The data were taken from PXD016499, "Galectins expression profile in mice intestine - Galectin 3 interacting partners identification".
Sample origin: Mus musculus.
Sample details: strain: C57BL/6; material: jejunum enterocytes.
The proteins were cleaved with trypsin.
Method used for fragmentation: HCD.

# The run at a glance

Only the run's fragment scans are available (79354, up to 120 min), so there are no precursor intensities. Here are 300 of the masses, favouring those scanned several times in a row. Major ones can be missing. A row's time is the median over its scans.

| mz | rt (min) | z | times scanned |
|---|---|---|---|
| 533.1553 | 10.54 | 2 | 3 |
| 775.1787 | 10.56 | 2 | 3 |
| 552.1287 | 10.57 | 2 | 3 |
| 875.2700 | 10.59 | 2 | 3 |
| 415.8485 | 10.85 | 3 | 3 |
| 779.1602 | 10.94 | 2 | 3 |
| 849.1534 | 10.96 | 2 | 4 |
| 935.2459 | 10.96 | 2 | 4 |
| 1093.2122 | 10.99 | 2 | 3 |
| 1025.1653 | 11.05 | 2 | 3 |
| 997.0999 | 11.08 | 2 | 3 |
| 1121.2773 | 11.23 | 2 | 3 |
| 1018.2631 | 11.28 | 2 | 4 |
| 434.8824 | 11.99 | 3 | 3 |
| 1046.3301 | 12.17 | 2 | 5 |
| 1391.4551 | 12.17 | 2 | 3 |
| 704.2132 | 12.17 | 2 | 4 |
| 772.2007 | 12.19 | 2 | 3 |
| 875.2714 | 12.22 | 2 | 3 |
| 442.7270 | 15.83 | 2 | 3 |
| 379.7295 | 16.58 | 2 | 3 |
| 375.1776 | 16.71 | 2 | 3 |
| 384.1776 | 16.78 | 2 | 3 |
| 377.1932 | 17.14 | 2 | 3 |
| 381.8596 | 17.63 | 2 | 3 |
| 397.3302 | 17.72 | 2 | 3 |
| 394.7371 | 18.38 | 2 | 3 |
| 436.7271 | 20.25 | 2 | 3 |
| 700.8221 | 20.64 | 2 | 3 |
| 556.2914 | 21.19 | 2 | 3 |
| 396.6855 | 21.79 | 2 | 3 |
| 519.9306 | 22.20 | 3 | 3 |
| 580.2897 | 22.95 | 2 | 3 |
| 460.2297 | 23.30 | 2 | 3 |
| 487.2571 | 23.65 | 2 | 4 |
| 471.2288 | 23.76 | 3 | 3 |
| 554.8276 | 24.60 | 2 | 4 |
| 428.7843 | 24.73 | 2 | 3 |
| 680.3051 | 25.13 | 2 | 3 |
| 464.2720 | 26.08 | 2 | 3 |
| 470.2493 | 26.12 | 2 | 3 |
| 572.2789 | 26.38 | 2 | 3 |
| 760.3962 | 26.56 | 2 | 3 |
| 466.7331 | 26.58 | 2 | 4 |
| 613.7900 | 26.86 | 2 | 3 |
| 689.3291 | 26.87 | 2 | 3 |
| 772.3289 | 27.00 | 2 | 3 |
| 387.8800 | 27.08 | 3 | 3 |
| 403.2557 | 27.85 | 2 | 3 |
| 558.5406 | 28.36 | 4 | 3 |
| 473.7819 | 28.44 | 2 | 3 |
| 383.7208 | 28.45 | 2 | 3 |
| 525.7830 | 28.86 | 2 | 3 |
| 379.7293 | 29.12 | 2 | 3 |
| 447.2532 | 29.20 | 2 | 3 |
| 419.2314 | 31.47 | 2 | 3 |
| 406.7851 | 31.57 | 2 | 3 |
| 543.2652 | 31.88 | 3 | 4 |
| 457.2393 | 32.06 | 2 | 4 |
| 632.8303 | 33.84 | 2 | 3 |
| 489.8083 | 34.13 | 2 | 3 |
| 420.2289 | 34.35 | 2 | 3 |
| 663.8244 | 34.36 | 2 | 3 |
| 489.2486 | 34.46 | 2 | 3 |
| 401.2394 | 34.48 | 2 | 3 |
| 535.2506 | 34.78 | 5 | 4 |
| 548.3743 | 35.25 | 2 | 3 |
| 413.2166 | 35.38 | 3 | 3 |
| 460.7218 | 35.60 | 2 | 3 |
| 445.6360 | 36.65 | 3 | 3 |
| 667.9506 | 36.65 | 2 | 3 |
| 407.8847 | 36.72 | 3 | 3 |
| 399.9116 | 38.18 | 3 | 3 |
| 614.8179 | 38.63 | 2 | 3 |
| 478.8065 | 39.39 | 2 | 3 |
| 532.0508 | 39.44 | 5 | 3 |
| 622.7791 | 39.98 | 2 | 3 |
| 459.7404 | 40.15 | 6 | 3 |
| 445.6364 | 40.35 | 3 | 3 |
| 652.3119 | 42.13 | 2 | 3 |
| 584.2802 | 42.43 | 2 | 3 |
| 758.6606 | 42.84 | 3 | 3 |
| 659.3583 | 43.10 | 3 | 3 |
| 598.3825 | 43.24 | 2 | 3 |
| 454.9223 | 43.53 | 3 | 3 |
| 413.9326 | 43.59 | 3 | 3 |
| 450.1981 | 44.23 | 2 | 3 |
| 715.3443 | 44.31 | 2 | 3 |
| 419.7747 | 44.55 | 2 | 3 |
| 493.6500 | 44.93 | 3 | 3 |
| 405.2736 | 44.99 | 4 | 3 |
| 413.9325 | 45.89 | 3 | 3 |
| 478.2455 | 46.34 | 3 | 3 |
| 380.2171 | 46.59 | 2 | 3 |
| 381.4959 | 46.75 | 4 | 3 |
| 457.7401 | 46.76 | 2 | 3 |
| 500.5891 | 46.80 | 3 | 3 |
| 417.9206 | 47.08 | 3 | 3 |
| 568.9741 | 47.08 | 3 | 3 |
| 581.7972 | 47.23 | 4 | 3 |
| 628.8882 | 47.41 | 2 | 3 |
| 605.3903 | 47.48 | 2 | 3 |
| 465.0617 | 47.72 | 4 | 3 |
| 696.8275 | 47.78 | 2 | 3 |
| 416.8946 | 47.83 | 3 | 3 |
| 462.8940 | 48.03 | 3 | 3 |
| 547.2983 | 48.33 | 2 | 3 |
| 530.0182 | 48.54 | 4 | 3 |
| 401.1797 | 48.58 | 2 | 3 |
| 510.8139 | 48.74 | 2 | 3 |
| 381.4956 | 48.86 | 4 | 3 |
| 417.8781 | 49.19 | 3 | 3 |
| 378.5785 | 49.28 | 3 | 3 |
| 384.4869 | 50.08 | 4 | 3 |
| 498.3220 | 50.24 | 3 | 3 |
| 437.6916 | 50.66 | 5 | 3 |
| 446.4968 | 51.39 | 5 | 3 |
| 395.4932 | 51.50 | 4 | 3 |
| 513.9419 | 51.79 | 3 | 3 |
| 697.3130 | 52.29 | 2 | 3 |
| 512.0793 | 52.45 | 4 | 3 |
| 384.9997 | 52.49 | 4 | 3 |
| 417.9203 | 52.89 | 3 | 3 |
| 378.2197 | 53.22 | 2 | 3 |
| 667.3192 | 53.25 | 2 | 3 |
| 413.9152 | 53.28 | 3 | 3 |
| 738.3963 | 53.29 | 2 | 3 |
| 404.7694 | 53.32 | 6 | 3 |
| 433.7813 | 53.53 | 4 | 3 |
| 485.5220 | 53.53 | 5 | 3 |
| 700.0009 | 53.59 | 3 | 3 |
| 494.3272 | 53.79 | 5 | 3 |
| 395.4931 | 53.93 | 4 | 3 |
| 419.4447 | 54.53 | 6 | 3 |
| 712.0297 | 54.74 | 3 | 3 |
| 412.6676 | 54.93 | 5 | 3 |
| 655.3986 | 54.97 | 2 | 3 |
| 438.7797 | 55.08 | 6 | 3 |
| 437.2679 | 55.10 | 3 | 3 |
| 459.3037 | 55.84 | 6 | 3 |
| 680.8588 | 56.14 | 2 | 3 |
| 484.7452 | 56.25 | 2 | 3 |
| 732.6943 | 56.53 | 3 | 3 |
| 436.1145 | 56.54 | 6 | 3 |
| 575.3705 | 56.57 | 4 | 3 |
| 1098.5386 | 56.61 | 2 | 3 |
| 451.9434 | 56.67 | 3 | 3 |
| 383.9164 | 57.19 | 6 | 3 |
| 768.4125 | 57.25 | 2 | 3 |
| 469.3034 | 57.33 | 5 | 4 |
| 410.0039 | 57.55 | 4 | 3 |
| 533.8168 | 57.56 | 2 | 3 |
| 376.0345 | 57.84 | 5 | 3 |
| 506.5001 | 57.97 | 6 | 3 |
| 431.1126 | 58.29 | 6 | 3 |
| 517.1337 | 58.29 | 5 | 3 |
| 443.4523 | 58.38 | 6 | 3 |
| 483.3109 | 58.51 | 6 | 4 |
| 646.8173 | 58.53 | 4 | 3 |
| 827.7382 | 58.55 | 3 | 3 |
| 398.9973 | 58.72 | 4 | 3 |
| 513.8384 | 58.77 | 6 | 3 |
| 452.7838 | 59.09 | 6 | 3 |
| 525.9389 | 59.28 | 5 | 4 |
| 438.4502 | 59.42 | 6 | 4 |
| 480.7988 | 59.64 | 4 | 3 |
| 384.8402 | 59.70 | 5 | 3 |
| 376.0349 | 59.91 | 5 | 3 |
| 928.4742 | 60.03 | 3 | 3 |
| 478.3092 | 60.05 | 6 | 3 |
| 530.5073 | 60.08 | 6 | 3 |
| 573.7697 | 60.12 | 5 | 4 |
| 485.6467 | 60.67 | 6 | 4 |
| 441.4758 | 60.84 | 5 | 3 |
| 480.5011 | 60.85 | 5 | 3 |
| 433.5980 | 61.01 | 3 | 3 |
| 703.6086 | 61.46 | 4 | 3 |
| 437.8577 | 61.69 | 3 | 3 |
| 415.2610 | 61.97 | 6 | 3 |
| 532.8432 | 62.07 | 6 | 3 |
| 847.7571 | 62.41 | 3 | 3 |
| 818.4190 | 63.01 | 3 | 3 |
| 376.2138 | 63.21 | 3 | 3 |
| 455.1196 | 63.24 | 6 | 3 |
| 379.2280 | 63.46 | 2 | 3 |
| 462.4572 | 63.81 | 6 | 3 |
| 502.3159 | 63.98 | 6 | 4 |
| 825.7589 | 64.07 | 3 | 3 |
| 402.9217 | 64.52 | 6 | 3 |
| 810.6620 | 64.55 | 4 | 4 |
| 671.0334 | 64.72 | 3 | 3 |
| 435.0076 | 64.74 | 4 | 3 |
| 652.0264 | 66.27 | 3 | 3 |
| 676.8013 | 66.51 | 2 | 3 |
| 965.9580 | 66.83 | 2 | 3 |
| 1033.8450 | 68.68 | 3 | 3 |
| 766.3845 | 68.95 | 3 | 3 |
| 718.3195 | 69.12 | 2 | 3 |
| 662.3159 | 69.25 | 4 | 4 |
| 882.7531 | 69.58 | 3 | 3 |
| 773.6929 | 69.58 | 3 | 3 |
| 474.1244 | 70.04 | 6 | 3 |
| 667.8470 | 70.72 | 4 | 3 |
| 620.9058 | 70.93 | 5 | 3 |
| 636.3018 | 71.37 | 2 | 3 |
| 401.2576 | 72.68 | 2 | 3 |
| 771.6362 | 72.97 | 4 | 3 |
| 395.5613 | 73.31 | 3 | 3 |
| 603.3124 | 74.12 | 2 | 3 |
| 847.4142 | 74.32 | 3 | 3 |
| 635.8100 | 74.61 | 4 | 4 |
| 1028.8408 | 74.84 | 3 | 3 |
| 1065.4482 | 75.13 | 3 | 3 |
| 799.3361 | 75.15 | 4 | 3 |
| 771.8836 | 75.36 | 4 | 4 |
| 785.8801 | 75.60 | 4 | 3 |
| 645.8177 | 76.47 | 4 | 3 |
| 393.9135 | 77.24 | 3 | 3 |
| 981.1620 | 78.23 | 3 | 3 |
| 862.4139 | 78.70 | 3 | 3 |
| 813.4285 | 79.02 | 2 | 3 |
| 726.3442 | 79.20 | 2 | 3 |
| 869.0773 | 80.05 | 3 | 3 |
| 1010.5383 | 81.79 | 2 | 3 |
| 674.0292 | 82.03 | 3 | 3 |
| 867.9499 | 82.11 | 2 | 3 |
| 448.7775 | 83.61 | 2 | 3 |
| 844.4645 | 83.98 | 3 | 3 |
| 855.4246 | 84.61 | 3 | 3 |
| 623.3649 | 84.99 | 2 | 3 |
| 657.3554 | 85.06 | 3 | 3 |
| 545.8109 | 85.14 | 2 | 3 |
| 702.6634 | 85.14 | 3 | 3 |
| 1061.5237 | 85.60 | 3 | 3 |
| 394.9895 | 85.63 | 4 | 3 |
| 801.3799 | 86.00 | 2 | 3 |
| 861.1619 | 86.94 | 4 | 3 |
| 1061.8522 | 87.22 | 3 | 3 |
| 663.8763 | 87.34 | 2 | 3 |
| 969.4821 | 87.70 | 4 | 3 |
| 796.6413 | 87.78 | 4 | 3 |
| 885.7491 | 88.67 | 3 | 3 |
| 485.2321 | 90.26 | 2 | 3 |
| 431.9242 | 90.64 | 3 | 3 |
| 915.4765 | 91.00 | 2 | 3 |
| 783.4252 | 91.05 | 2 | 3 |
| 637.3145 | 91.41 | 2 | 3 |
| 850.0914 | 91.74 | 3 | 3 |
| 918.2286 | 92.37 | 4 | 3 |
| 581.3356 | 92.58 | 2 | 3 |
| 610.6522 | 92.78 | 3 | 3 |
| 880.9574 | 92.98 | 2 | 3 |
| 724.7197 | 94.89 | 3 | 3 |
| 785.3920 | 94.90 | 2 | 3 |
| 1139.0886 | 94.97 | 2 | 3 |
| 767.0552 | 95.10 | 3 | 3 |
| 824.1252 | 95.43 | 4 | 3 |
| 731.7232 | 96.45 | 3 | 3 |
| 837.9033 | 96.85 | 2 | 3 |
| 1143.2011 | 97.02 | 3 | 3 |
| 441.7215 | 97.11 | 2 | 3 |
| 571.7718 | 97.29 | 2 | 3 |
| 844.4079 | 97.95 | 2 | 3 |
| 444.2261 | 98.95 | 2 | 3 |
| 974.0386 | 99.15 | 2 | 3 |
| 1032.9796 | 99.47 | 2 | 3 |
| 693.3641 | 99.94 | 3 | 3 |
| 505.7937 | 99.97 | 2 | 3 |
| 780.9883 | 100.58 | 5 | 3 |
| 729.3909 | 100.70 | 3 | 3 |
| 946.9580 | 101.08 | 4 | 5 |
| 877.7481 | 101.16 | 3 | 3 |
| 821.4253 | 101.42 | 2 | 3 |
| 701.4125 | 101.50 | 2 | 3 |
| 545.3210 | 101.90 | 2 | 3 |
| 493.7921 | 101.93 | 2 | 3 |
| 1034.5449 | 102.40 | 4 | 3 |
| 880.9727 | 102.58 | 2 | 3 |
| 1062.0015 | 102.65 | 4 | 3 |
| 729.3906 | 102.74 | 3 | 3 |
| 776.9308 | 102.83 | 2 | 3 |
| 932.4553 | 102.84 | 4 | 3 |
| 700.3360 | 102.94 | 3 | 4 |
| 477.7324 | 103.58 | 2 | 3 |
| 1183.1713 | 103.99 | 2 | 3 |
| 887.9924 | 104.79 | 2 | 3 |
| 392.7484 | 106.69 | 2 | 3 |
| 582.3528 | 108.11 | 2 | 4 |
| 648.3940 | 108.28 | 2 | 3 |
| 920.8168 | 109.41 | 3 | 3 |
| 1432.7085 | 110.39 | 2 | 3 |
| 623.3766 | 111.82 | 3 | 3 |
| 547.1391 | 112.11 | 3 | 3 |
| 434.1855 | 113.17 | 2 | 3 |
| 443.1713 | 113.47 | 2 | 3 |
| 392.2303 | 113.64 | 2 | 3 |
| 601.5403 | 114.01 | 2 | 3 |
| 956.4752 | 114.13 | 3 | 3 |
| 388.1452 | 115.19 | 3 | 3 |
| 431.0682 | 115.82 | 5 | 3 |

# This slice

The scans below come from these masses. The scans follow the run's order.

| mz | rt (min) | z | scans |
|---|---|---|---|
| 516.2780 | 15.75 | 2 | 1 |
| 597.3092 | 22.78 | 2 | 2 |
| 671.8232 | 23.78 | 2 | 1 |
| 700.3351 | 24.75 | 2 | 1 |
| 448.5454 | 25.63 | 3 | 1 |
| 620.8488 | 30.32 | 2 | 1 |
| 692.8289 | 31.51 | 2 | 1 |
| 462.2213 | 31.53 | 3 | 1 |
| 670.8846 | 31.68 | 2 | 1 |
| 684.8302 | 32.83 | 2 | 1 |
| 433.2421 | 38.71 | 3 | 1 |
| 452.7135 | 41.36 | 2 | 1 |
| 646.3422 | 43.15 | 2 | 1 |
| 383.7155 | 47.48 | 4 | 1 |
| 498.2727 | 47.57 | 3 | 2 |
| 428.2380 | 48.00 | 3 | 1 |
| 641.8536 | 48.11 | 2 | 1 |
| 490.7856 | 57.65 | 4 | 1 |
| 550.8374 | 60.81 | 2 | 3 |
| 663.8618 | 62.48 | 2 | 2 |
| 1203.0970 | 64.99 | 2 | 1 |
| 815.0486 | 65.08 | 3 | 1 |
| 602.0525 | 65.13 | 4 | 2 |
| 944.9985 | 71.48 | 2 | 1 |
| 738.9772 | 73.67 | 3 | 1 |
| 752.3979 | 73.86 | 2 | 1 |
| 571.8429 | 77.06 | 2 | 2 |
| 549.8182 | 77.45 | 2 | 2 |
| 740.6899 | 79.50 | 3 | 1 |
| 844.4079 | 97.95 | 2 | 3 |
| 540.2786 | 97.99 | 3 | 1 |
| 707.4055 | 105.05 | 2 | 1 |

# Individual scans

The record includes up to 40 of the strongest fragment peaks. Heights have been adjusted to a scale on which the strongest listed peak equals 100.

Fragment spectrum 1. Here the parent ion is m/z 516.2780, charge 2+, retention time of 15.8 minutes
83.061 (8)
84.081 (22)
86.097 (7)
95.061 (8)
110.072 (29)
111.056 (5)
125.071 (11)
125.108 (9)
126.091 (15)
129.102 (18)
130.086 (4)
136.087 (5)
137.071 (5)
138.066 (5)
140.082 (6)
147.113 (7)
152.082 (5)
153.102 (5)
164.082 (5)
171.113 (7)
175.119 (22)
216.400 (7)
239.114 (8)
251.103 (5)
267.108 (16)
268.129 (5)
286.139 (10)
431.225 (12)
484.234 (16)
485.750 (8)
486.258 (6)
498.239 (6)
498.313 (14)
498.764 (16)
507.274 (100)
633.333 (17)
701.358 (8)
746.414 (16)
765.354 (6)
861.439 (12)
Possible sequences:
1) [Acetyl]-KDISENKR 90%
Peak identities:
mz,ion
175.119,y1+
633.333,y5+
746.414,y6+
861.439,y7+
431.225,y7++
171.113,b1+
286.139,b2+
486.258,b4+
268.129,b2-H2O+
507.274,parent-H2O++
84.081,immonium K-NH3
86.097,immonium L/I

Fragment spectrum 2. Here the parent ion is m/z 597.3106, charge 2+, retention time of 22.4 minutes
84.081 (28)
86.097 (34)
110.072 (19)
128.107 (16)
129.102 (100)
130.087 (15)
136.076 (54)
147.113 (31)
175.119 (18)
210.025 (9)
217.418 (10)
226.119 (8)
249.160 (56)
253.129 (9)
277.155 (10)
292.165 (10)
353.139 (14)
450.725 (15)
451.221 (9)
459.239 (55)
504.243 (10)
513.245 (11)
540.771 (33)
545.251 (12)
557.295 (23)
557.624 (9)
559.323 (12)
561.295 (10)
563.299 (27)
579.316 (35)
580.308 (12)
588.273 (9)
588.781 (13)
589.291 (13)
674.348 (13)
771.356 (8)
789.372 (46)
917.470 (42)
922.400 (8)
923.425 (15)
Possible sequences:
1) LYKDDQGNLK 99%
Peak identities:
mz,ion
147.113,y1+
559.323,y5+
674.348,y6+
789.372,y7+
917.470,y8+
459.239,y8++
540.771,y9++
277.155,b2+
129.102,y1-H2O+
130.087,y1-NH3+
450.725,y8-NH3++
249.160,a2+
292.165,internal YK
84.081,immonium K-NH3
86.097,immonium L/I
136.076,immonium Y

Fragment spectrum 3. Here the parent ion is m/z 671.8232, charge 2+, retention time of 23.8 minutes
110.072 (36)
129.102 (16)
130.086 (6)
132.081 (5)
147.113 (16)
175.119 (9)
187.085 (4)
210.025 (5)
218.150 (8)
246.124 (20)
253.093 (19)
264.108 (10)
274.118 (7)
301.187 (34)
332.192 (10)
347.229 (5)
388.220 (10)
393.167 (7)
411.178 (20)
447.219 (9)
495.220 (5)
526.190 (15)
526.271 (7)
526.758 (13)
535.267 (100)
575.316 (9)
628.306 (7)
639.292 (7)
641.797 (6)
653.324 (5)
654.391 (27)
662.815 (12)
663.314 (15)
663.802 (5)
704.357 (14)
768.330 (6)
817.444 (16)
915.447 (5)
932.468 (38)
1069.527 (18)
Possible sequences:
1) SWHDIEKDNAK 99%
Peak identities:
mz,ion
147.113,y1+
218.150,y2+
332.192,y3+
447.219,y4+
575.316,y5+
704.357,y6+
817.444,y7+
932.468,y8+
1069.527,y9+
535.267,y9++
628.306,y10++
274.118,b2+
411.178,b3+
639.292,b5+
768.330,b6+
129.102,y1-H2O+
130.086,y1-NH3+
915.447,y8-NH3+
526.758,y9-NH3++
393.167,b3-H2O+
246.124,a2+
662.815,parent-H2O++
663.314,parent-NH3++
253.093,internal HD
495.220,internal HDIE
110.072,immonium H

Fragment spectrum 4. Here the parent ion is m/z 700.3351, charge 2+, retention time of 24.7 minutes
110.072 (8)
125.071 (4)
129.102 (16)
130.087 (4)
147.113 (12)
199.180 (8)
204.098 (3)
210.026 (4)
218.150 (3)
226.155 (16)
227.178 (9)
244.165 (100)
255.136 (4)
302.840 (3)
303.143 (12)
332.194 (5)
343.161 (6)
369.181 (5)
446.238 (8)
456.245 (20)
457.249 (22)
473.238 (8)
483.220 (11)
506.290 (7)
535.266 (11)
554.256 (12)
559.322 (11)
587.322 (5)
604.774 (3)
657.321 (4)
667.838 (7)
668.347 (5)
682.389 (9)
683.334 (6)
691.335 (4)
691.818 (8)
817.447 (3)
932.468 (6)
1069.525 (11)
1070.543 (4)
Compared with scan 3, the neutral mass is about 57.02 Da heavier. Recurring here: that scan's y1+, y2+, y3+, y7+, y8+, y9+ and y9++.
Possible sequences:
1) [Carbamidomethyl]-SWHDIEKDNAK 65%
Peak identities:
mz,ion
147.113,y1+
218.150,y2+
332.194,y3+
817.447,y7+
932.468,y8+
1069.525,y9+
535.266,y9++
129.102,y1-H2O+
130.087,y1-NH3+
303.143,a2+
691.335,parent-H2O++
691.818,parent-NH3++
110.072,immonium H

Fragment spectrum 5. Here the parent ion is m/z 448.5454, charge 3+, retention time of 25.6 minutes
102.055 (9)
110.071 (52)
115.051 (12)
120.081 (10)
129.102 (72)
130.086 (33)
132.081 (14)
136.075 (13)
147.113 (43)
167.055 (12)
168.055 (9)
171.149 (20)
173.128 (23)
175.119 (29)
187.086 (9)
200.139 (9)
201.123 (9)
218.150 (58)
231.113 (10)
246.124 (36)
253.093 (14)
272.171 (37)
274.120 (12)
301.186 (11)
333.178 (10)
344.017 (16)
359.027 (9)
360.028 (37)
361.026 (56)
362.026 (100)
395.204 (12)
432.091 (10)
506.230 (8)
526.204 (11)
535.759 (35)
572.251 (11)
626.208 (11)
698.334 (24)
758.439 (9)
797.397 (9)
Compared with scan 3, this peptide measures about 0.98 Da heavier. Recurring here: scan 3's b2+, y1+ and y2+. Shifted by that mass, divided by the ion's charge: that scan's y3+ to 333.178, y9++ to 535.759.
Possible sequences:
1) SWHDIEKDN[Deamidated]AK 99%
Peak identities:
mz,ion
147.113,y1+
218.150,y2+
333.178,y3+
535.759,y9++
274.120,b2+
526.204,b4+
506.230,b8++
129.102,y1-H2O+
130.086,y1-NH3+
200.139,y2-H2O+
201.123,y2-NH3+
246.124,a2+
102.055,immonium E
110.071,immonium H

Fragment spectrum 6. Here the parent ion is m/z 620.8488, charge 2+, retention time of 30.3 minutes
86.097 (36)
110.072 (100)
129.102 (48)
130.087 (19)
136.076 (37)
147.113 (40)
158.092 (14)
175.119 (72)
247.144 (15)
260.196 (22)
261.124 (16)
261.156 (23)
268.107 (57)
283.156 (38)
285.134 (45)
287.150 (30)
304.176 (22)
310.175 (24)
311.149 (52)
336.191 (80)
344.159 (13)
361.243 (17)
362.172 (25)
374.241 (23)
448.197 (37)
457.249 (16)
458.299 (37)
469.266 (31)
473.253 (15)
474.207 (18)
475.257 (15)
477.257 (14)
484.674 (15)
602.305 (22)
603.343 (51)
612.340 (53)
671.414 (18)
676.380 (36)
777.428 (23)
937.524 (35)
Possible sequences:
1) FRHENVIGIR 90%
Peak identities:
mz,ion
175.119,y1+
671.414,y6+
937.524,y8+
469.266,y8++
304.176,b2+
477.257,b8++
158.092,y1-NH3+
287.150,b2-NH3+
612.340,parent-NH3++
86.097,immonium L/I
110.072,immonium H

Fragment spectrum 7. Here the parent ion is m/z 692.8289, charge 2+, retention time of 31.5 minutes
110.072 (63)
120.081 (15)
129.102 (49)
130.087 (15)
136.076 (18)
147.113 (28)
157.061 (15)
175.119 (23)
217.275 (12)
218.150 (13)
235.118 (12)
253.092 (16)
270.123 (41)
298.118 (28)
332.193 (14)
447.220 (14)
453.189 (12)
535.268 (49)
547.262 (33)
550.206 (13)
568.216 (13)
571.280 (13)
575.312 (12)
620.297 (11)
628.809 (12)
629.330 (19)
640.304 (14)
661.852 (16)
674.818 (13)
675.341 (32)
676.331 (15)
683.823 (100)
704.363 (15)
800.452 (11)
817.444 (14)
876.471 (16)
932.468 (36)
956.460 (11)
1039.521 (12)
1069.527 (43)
Against scan 3, the neutral mass is about 42.01 Da heavier. The peaks in common include scan 3's y3+, y4+, y5+, y6+, y7+, y8+, y9+ and y9++. Moved by the same mass: scan 3's b3+ to 453.189.
Possible sequences:
1) [Acetyl]-SWHDIEKDNAK 85%
Peak identities:
mz,ion
147.113,y1+
218.150,y2+
332.193,y3+
447.220,y4+
575.312,y5+
704.363,y6+
817.444,y7+
932.468,y8+
1069.527,y9+
535.268,y9++
453.189,b3+
568.216,b4+
129.102,y1-H2O+
130.087,y1-NH3+
298.118,b2-H2O+
550.206,b4-H2O+
683.823,parent-H2O++
253.092,internal HD
110.072,immonium H

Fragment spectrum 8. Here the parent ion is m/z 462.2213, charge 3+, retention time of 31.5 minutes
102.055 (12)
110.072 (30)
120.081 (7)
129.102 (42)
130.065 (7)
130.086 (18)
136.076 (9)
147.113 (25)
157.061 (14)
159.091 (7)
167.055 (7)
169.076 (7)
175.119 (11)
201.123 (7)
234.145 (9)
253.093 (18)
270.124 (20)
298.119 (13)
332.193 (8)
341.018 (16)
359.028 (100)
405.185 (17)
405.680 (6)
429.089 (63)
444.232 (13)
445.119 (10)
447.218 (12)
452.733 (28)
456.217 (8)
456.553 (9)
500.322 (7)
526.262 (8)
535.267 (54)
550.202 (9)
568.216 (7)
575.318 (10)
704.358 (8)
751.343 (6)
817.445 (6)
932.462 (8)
The same neutral mass as scan 7, in a different charge state and at about the same time. Shared peaks include scan 7's y1+, y3+, y4+, y5+, y6+, y7+, y8+ and y9++.
Possible sequences:
1) [Acetyl]-SWHDIEKDNAK 85%
Peak identities:
mz,ion
147.113,y1+
332.193,y3+
447.218,y4+
575.318,y5+
704.358,y6+
817.445,y7+
932.462,y8+
535.267,y9++
568.216,b4+
405.680,b6++
129.102,y1-H2O+
130.086,y1-NH3+
201.123,y2-NH3+
526.262,y9-H2O++
298.119,b2-H2O+
550.202,b4-H2O+
102.055,a1+
456.217,parent-H2O+++
456.553,parent-NH3+++
110.072,immonium H
159.091,immonium W

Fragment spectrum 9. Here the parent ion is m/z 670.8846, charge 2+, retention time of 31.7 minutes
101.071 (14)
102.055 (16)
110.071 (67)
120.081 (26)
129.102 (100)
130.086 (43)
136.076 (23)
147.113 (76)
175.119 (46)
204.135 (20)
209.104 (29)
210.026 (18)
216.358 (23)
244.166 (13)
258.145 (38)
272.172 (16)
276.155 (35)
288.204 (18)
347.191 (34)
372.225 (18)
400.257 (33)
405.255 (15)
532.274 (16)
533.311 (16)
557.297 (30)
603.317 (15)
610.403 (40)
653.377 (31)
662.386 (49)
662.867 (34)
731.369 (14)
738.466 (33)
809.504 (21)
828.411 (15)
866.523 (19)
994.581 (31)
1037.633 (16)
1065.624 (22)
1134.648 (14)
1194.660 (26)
Possible sequences:
1) RLQLVQAGQAEK 99%
Peak identities:
mz,ion
147.113,y1+
276.155,y2+
347.191,y3+
532.274,y5+
603.317,y6+
731.369,y7+
610.403,b5+
738.466,b6+
809.504,b7+
405.255,b7++
866.523,b8+
994.581,b9+
1065.624,b10+
533.311,b10++
1194.660,b11+
129.102,y1-H2O+
130.086,y1-NH3+
258.145,y2-H2O+
101.071,immonium Q
102.055,immonium E

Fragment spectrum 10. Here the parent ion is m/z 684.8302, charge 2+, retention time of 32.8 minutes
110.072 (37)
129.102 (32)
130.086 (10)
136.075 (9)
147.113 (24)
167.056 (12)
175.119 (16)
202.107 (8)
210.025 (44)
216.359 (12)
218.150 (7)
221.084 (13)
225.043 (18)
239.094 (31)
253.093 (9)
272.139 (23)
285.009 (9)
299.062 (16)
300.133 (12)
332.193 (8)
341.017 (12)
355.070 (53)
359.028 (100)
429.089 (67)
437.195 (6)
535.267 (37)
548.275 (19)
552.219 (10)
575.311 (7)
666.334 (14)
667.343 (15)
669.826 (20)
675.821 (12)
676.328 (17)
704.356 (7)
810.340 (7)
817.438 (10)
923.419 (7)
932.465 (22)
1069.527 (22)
Against scan 3, the neutral mass is about 26.01 Da heavier. Shared peaks include scan 3's y2+, y3+, y5+, y6+, y7+, y8+, y9+ and y9++. Moved by the same mass: scan 3's b2+ to 300.133, b3+ to 437.195.
Possible sequences:
1) [Delta:H(2)C(2)]-SWHDIEKDNAK 55%
Peak identities:
mz,ion
147.113,y1+
218.150,y2+
332.193,y3+
575.311,y5+
704.356,y6+
817.438,y7+
932.465,y8+
1069.527,y9+
535.267,y9++
300.133,b2+
437.195,b3+
552.219,b4+
129.102,y1-H2O+
130.086,y1-NH3+
272.139,a2+
675.821,parent-H2O++
110.072,immonium H
676.328,parent-H2O++ isotope

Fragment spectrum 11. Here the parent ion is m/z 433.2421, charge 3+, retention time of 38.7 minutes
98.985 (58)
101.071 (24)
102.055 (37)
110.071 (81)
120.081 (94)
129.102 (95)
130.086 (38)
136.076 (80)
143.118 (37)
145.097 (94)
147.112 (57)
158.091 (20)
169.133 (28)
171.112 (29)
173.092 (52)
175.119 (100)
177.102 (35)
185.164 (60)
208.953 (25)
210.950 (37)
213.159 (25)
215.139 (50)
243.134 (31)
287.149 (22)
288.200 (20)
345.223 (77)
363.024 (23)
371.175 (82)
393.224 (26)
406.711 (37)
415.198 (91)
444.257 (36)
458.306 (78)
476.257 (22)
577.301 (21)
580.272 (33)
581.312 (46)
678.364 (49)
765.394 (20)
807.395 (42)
Possible sequences:
1) FRHE[Carbamidomethyl]NVIGIR 35%
2) FRH[Carbamidomethyl]ENVIGIR 35%
Peak identities under the best match:
mz,ion
175.119,y1+
288.200,y2+
345.223,y3+
458.306,y4+
371.175,b5++
158.091,y1-NH3+
287.149,b2-NH3+
110.071,immonium H
120.081,immonium F

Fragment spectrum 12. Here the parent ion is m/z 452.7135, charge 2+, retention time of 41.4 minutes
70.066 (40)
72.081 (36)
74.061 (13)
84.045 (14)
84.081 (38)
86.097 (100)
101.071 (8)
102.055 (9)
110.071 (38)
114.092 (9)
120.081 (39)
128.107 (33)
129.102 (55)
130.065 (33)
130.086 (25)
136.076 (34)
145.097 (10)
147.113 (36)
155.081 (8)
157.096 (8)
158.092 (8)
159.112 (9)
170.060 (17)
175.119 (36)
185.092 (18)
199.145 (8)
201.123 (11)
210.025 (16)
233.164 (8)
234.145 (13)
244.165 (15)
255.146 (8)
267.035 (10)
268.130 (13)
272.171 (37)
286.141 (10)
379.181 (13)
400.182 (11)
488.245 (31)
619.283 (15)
Possible sequences:
1) [Acetyl]-AATMSEPR 99%
Peak identities:
mz,ion
175.119,y1+
272.171,y2+
488.245,y4+
619.283,y5+
185.092,b2+
286.141,b3+
158.092,y1-NH3+
255.146,y2-NH3+
268.130,b3-H2O+
157.096,a2+
70.066,immonium P
74.061,immonium T
84.045,immonium E-H2O
102.055,immonium E

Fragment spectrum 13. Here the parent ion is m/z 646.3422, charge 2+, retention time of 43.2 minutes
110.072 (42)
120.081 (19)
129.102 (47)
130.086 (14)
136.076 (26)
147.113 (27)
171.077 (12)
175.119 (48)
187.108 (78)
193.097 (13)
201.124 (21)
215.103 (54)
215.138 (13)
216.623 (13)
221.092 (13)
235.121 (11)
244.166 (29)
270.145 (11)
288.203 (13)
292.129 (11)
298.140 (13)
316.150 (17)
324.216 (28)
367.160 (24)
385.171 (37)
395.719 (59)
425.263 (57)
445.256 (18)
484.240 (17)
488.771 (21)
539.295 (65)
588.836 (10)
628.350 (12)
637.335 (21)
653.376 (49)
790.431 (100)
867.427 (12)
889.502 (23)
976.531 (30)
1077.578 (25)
Possible sequences:
1) DVTSVHLDHLR 99%
Peak identities:
mz,ion
175.119,y1+
288.203,y2+
425.263,y3+
653.376,y5+
790.431,y6+
395.719,y6++
889.502,y7+
445.256,y7++
976.531,y8+
488.771,y8++
1077.578,y9+
539.295,y9++
588.836,y10++
215.103,b2+
316.150,b3+
867.427,b8+
298.140,b3-H2O+
385.171,b4-H2O+
484.240,b5-H2O+
187.108,a2+
637.335,parent-H2O++
201.124,internal VT
110.072,immonium H

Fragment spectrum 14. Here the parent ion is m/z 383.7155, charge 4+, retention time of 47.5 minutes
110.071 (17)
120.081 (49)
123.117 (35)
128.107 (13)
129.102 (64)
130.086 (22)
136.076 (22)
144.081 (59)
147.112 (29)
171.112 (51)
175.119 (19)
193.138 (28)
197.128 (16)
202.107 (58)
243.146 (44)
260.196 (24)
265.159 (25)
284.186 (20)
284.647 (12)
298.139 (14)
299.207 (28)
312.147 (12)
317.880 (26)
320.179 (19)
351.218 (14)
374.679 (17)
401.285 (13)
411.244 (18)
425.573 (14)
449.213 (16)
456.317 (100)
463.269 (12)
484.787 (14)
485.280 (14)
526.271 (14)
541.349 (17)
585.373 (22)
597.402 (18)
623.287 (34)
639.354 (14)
Possible sequences:
1) YREFAILHQNLK 90%
Peak identities:
mz,ion
147.112,y1+
260.196,y2+
639.354,y5+
320.179,y5++
449.213,b3+
129.102,y1-H2O+
130.086,y1-NH3+
110.071,immonium H
120.081,immonium F
136.076,immonium Y

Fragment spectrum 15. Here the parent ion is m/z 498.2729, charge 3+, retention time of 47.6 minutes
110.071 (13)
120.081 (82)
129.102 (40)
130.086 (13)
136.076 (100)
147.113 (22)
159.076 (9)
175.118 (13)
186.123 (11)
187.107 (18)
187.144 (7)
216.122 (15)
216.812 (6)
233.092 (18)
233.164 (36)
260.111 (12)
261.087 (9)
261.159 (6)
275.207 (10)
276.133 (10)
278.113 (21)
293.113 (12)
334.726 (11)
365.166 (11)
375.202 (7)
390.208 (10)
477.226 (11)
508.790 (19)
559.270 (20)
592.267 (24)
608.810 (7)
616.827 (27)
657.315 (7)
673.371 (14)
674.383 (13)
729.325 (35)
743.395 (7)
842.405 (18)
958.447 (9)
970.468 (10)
Possible sequences: unassigned
Several fragments fit a peptide of similar m/z: YNVFQIHSDSQR (3+), giving y1+ 175.118, b2+ 278.113, y3+ 390.208, y5+ 592.267, y6+ 729.325, y7+ 842.405, y8+ 970.468

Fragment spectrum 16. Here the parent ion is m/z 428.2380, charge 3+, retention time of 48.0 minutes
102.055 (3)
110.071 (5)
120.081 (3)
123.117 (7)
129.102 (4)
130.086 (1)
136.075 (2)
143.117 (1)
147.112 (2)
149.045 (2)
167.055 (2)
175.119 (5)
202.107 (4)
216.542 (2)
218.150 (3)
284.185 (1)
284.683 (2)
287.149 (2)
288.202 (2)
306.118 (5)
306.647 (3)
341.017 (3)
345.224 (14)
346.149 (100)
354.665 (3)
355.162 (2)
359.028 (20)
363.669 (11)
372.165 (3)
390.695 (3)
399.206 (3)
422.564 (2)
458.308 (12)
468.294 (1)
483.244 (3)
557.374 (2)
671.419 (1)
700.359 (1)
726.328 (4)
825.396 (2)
Possible sequences:
1) [Acetyl]-FRHENVIGIR 60%
Peak identities:
mz,ion
175.119,y1+
288.202,y2+
345.224,y3+
458.308,y4+
557.374,y5+
671.419,y6+
483.244,b3+
306.647,b4++
726.328,b5+
363.669,b5++
825.396,b6+
354.665,b5-H2O++
422.564,parent-NH3+++
102.055,immonium E
110.071,immonium H
120.081,immonium F

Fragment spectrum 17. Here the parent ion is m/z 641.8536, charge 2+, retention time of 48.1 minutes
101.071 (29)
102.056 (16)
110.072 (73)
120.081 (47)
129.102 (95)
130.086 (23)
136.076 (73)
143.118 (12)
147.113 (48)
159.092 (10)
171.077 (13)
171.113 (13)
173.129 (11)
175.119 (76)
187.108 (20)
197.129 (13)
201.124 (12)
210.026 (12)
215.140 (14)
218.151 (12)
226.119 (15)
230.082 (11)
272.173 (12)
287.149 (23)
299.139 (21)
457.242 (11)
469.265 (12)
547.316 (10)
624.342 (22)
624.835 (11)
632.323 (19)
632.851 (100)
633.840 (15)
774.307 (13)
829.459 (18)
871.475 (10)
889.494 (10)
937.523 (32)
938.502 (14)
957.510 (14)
Possible sequences:
1) [Acetyl]-FRHENVIGIR 25%
Peak identities:
mz,ion
175.119,y1+
937.523,y8+
469.265,y8++
547.316,y9++
632.851,parent-H2O++
102.056,immonium E
110.072,immonium H
120.081,immonium F

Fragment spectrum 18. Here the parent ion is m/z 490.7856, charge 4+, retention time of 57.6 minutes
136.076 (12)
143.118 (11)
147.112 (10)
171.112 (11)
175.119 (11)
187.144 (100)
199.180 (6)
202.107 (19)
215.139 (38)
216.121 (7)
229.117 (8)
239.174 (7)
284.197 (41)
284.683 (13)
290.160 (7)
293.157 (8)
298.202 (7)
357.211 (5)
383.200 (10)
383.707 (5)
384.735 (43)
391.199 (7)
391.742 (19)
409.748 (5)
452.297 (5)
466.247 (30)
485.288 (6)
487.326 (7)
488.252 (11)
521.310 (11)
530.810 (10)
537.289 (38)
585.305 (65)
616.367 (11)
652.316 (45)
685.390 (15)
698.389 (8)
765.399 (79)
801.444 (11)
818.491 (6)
Possible sequences:
1) IKHPTALGLEVGQEIQVK 90%
Peak identities:
mz,ion
147.112,y1+
487.326,y4+
616.367,y5+
801.444,y7+
818.491,b8+
409.748,b8++
530.810,b10++
357.211,y3-NH3+

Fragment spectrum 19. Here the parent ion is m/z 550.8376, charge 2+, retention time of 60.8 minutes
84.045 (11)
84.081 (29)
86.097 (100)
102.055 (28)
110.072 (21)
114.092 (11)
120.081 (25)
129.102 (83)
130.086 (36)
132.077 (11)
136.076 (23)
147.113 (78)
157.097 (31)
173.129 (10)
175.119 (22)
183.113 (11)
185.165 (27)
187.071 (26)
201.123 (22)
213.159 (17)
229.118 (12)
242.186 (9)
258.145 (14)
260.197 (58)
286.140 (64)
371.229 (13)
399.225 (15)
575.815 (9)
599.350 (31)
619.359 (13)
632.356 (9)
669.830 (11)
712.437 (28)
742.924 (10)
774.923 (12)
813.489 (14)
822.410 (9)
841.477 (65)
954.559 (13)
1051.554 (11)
Possible sequences:
1) SRLELLELK 95%
Peak identities:
mz,ion
147.113,y1+
260.197,y2+
599.350,b5+
712.437,b6+
841.477,b7+
954.559,b8+
129.102,y1-H2O+
130.086,y1-NH3+
242.186,y2-H2O+
371.229,y3-H2O+
84.045,immonium E-H2O
84.081,immonium K-NH3
86.097,immonium L/I
102.055,immonium E

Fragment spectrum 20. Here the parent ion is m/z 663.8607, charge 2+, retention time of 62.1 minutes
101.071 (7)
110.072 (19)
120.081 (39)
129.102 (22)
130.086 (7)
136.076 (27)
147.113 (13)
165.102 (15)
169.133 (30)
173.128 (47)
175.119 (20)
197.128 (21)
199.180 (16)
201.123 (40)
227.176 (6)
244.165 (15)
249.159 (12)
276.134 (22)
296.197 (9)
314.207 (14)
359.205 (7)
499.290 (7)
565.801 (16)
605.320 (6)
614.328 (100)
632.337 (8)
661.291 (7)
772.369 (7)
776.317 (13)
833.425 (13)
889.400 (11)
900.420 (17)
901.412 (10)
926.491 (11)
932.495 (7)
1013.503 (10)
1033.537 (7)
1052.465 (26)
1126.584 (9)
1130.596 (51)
Possible sequences:
1) VPPTVTNAVSWR 99%
Peak identities:
mz,ion
175.119,y1+
833.425,y7+
932.495,y8+
1033.537,y9+
1130.596,y10+
565.801,y10++
614.328,y11++
197.128,b2+
605.320,y11-H2O++
169.133,a2+

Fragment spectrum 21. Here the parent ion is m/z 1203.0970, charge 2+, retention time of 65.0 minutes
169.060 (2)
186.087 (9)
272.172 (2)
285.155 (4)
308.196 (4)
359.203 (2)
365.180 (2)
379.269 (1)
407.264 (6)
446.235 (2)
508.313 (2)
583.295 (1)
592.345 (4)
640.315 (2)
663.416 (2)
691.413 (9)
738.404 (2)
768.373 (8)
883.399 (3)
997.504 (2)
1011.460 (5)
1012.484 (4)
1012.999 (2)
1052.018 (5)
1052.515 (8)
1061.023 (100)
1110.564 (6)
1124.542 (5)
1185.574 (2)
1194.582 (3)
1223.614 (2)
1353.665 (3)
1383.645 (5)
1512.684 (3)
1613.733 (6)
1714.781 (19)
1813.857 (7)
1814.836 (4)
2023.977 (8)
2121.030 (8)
Possible sequences:
1) GQVPPLVTTEC[Carbamidomethyl]VIQDQGHSSPR 99%
Peak identities:
mz,ion
272.172,y2+
359.203,y3+
446.235,y4+
583.295,y5+
640.315,y6+
768.373,y7+
883.399,y8+
1011.460,y9+
1124.542,y10+
1223.614,y11+
1383.645,y12+
1512.684,y13+
1613.733,y14+
1714.781,y15+
1813.857,y16+
2023.977,y18+
2121.030,y19+
1061.023,y19++
1110.564,y20++
186.087,b2+
285.155,b3+
592.345,b6+
691.413,b7+
1052.018,y19-H2O++
1052.515,y19-NH3++
169.060,b2-NH3+
365.180,b4-NH3+
663.416,a7+
1194.582,parent-NH3++
308.196,internal PPL
407.264,internal VPPL
508.313,internal PPLVT

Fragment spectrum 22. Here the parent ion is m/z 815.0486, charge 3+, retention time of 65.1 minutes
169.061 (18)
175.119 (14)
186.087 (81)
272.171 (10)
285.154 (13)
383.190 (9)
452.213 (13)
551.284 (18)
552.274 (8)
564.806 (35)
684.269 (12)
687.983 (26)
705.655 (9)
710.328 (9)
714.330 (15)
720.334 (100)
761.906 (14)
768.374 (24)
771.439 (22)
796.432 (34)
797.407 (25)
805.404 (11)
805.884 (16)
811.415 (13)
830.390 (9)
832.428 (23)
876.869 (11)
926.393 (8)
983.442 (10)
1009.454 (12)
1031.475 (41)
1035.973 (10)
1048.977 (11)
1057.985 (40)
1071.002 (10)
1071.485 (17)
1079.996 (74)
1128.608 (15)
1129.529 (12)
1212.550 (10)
Possible sequences:
1) GQVPPLVTTEC[Carbamidomethyl]VIQDQGHSSPR plus a calcium ion in place of two protons (+37.947 Da), site not determined 40%
Peak identities:
mz,ion
175.119,y1+
272.171,y2+
768.374,y7+
876.869,y15++
1031.475,y18++
1079.996,y19++
720.334,y19+++
1129.529,y20++
186.087,b2+
285.154,b3+
1071.485,y19-NH3++
169.061,b2-NH3+

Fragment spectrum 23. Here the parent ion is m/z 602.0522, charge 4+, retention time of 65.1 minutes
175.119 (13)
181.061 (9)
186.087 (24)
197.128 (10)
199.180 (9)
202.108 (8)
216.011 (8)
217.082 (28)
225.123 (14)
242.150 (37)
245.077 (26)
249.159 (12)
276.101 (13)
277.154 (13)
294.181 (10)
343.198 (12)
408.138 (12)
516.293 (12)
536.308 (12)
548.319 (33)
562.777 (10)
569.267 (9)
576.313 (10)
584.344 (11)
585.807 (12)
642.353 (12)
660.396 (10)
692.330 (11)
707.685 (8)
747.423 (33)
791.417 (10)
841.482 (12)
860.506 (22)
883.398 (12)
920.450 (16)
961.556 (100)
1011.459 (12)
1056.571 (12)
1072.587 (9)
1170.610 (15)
The same neutral mass as scan 21, at another charge and at about the same time. Recurring here: scan 21's b2+, y8+ and y9+.
Possible sequences:
1) GQVPPLVTTEC[Carbamidomethyl]VIQDQGHSSPR 90%
Peak identities:
mz,ion
175.119,y1+
883.398,y8+
1011.459,y9+
562.777,y10++
692.330,y12++
707.685,y19+++
186.087,b2+
Likely also present: IQTLSAIDTIK (2+), giving b2+ 242.150, b3+ 343.198, y6+ 660.396, y7+ 747.423, y8+ 860.506, y9+ 961.556

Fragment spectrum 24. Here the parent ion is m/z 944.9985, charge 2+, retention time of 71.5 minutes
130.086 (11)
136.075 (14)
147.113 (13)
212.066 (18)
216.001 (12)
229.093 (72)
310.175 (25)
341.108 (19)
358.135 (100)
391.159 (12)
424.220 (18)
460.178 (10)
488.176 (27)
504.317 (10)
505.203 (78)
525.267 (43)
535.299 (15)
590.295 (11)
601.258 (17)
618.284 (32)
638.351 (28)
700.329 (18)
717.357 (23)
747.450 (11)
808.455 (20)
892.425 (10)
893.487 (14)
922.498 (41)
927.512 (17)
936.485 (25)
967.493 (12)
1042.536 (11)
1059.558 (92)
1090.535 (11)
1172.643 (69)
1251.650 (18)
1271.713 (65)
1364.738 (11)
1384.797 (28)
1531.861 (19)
Possible sequences:
1) NNEFIVIHNGIITNYK 99%
Peak identities:
mz,ion
147.113,y1+
310.175,y2+
424.220,y3+
525.267,y4+
638.351,y5+
808.455,y7+
922.498,y8+
1059.558,y9+
1172.643,y10+
1271.713,y11+
1384.797,y12+
1531.861,y13+
229.093,b2+
358.135,b3+
505.203,b4+
618.284,b5+
717.357,b6+
967.493,b8+
1251.650,b11+
1364.738,b12+
130.086,y1-NH3+
1042.536,y9-NH3+
212.066,b2-NH3+
341.108,b3-NH3+
488.176,b4-NH3+
601.258,b5-NH3+
700.329,b6-NH3+
590.295,a5+
936.485,parent-NH3++
391.159,internal NEF
136.075,immonium Y

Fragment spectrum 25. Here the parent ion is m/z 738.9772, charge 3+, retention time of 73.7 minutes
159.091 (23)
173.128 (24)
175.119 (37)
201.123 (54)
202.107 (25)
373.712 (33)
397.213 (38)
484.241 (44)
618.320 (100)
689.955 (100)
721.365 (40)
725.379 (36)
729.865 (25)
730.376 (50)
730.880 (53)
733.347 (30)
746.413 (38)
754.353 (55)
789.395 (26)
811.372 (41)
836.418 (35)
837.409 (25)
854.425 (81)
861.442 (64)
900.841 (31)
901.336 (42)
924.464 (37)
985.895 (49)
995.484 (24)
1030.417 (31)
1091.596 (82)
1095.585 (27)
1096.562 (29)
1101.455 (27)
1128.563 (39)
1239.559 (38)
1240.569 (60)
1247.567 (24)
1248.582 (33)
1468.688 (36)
Possible sequences:
1) FPGLC[Carbamidomethyl]DYNFASDC[Carbamidomethyl]RDSYK 90%
Peak identities:
mz,ion
1030.417,y8+
1101.455,y9+
900.841,y14++
985.895,y16++
689.955,y17+++
901.336,b15-NH3++

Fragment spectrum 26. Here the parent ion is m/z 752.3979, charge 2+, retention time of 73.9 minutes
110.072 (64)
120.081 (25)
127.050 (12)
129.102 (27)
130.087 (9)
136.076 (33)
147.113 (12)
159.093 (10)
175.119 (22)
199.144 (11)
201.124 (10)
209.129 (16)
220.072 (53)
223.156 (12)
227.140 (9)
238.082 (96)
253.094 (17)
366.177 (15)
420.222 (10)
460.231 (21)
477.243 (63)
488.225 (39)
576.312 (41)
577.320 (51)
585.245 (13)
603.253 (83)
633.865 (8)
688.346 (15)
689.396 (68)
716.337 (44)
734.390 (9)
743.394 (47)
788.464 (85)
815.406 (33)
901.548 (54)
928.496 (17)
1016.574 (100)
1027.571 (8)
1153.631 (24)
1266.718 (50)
Possible sequences: unidentified

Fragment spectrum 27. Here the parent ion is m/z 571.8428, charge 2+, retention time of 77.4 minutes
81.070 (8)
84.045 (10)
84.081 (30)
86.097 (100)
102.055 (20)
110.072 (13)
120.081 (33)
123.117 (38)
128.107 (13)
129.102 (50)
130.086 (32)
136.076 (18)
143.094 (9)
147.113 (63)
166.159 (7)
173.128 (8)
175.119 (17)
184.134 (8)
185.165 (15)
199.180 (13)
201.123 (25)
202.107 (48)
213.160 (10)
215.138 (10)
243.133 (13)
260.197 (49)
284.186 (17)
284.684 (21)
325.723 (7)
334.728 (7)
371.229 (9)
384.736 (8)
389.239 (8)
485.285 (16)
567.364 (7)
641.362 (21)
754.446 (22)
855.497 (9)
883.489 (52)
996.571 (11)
Possible sequences:
1) [Acetyl]-SRLELLELK 45%
Peak identities:
mz,ion
147.113,y1+
260.197,y2+
389.239,y3+
641.362,b5+
754.446,b6+
883.489,b7+
996.571,b8+
129.102,y1-H2O+
130.086,y1-NH3+
371.229,y3-H2O+
102.055,a1+
855.497,a7+
215.138,internal LE-CO
243.133,internal LE
84.045,immonium E-H2O
84.081,immonium K-NH3
86.097,immonium L/I

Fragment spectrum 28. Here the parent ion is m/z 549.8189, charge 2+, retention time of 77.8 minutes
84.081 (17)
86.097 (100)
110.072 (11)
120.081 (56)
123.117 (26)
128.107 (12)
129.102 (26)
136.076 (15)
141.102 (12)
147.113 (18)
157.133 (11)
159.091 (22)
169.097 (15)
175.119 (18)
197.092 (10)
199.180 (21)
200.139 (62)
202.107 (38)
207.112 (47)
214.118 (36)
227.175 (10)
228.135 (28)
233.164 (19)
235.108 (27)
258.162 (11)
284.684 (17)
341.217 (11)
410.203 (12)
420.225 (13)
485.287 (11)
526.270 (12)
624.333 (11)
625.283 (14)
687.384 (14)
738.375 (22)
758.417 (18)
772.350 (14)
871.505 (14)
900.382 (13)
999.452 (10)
Possible sequences:
1) NLLAGPIWSK 99%
Peak identities:
mz,ion
147.113,y1+
420.225,y3+
687.384,y6+
758.417,y7+
871.505,y8+
228.135,b2+
341.217,b3+
129.102,y1-H2O+
200.139,a2+
84.081,immonium K-NH3
86.097,immonium L/I
159.091,immonium W

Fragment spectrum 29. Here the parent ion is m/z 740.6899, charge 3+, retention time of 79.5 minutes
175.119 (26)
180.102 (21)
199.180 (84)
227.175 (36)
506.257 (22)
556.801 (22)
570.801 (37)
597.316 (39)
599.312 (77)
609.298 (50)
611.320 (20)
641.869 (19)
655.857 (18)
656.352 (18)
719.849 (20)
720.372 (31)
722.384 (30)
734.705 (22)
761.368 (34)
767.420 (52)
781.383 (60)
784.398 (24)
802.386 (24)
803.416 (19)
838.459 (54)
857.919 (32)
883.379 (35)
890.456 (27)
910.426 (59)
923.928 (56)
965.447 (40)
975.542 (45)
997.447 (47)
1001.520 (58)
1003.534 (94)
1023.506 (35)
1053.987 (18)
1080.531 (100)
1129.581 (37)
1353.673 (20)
Possible sequences:
1) ILM[Oxidation]DQSYSHQYAGIFQFR 99%
Peak identities:
mz,ion
175.119,y1+
597.316,y4+
767.420,y6+
838.459,y7+
1001.520,y8+
1129.581,y9+
1353.673,y11+
802.386,y13++
923.928,y15++
997.447,y16++
1053.987,y17++
227.175,b2+
965.447,y16-CH4SO++
199.180,a2+
Likely also present: WRYPSLSLHGIEGAFSGSGAK (3+), giving y6+ 506.257, y9+ 781.383, b6+ 803.416, b7+ 890.456, y10+ 910.426, b8+ 1003.534, y11+ 1023.506, y12+ 1080.531

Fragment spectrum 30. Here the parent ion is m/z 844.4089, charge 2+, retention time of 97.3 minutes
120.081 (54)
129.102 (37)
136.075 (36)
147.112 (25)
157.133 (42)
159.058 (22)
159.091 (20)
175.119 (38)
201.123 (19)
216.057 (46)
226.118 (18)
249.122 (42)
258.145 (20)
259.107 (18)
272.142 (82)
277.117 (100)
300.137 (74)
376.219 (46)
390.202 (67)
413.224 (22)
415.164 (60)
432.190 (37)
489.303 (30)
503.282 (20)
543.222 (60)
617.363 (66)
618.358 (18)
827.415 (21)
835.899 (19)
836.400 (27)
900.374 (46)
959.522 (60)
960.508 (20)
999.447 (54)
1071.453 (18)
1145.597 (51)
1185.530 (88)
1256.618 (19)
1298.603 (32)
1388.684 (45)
Possible sequences:
1) [Delta:H(2)C(2)]-IC[Carbamidomethyl]DQWDNLGALTQK 85%
Peak identities:
mz,ion
147.112,y1+
376.219,y3+
489.303,y4+
617.363,y6+
959.522,y9+
1145.597,y10+
1388.684,y12+
300.137,b2+
415.164,b3+
543.222,b4+
1071.453,b8+
129.102,y1-H2O+
258.145,y2-NH3+
1256.618,y11-NH3+
272.142,a2+
835.899,parent-NH3++
159.091,immonium W
836.400,parent-NH3++ isotope

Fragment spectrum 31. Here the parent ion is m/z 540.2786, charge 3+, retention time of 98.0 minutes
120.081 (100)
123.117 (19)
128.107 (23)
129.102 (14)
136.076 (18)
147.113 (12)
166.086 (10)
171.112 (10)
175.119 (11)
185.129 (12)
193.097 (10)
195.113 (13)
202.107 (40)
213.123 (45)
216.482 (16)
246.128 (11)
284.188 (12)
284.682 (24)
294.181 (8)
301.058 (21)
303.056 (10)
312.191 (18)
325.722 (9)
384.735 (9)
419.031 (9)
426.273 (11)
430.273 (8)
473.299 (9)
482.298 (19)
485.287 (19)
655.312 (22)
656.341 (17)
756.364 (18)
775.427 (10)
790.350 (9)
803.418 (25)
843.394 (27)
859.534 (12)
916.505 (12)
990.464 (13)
Possible sequences:
1) [Acetyl]-LGVLGFFSTGDQHAK 85%
Peak identities:
mz,ion
147.113,y1+
655.312,y6+
756.364,y7+
843.394,y8+
990.464,y9+
213.123,b2+
312.191,b3+
482.298,b5+
129.102,y1-H2O+
195.113,b2-H2O+
294.181,b3-H2O+
128.107,a1+
185.129,a2+
171.112,internal LG
120.081,immonium F

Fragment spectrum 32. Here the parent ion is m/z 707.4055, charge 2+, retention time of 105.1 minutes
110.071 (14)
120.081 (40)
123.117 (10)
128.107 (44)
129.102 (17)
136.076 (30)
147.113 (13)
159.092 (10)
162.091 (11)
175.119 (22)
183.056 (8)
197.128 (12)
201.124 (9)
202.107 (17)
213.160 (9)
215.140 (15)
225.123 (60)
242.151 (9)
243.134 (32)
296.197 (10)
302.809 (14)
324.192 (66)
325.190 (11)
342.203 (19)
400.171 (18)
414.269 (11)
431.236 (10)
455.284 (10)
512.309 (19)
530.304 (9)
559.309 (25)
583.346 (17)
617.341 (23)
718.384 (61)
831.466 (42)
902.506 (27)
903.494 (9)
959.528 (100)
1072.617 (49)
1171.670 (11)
Possible sequences:
1) [Acetyl]-LSVLGAITSVQQR 85%
Peak identities:
mz,ion
175.119,y1+
431.236,y3+
530.304,y4+
617.341,y5+
718.384,y6+
831.466,y7+
902.506,y8+
959.528,y9+
1072.617,y10+
1171.670,y11+
243.134,b2+
342.203,b3+
455.284,b4+
512.309,b5+
583.346,b6+
225.123,b2-H2O+
324.192,b3-H2O+
128.107,a1+
215.140,a2+
213.160,internal VL
242.151,internal LGA

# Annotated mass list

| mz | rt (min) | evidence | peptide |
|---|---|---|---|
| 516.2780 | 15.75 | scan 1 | [Acetyl]-KDISENKR |
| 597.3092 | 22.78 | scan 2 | LYKDDQGNLK |
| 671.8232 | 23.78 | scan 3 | SWHDIEKDNAK |
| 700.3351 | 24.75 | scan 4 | [Carbamidomethyl]-SWHDIEKDNAK (uncertain) |
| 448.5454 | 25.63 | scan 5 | SWHDIEKDN[Deamidated]AK |
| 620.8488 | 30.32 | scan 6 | FRHENVIGIR |
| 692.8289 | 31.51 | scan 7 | [Acetyl]-SWHDIEKDNAK |
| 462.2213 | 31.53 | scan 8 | [Acetyl]-SWHDIEKDNAK |
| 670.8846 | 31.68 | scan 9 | RLQLVQAGQAEK |
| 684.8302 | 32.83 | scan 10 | [Delta:H(2)C(2)]-SWHDIEKDNAK (uncertain) |
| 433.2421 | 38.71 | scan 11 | FRHE[Carbamidomethyl]NVIGIR (only a guess) |
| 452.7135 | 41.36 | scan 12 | [Acetyl]-AATMSEPR |
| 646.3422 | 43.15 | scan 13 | DVTSVHLDHLR |
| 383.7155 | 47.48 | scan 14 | YREFAILHQNLK |
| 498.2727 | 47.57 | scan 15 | unknown |
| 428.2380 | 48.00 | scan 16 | [Acetyl]-FRHENVIGIR (uncertain) |
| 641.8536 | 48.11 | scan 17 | [Acetyl]-FRHENVIGIR (only a guess) |
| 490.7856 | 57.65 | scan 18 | IKHPTALGLEVGQEIQVK |
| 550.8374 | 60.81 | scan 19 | SRLELLELK |
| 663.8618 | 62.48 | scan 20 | VPPTVTNAVSWR |
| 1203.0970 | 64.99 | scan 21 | GQVPPLVTTEC[Carbamidomethyl]VIQDQGHSSPR |
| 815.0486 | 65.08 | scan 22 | GQVPPLVTTEC[Carbamidomethyl]VIQDQGHSSPR with a calcium ion in place of two protons (+37.947 Da); the site is not settled (only a guess) |
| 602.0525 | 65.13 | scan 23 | GQVPPLVTTEC[Carbamidomethyl]VIQDQGHSSPR |
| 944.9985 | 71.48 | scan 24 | NNEFIVIHNGIITNYK |
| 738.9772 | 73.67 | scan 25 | FPGLC[Carbamidomethyl]DYNFASDC[Carbamidomethyl]RDSYK |
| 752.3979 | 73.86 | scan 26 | unknown |
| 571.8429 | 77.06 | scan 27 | [Acetyl]-SRLELLELK (only a guess) |
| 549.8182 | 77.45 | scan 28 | NLLAGPIWSK |
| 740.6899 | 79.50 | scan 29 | ILM[Oxidation]DQSYSHQYAGIFQFR |
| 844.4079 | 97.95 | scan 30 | [Delta:H(2)C(2)]-IC[Carbamidomethyl]DQWDNLGALTQK |
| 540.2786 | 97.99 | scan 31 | [Acetyl]-LGVLGFFSTGDQHAK |
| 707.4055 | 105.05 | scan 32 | [Acetyl]-LSVLGAITSVQQR |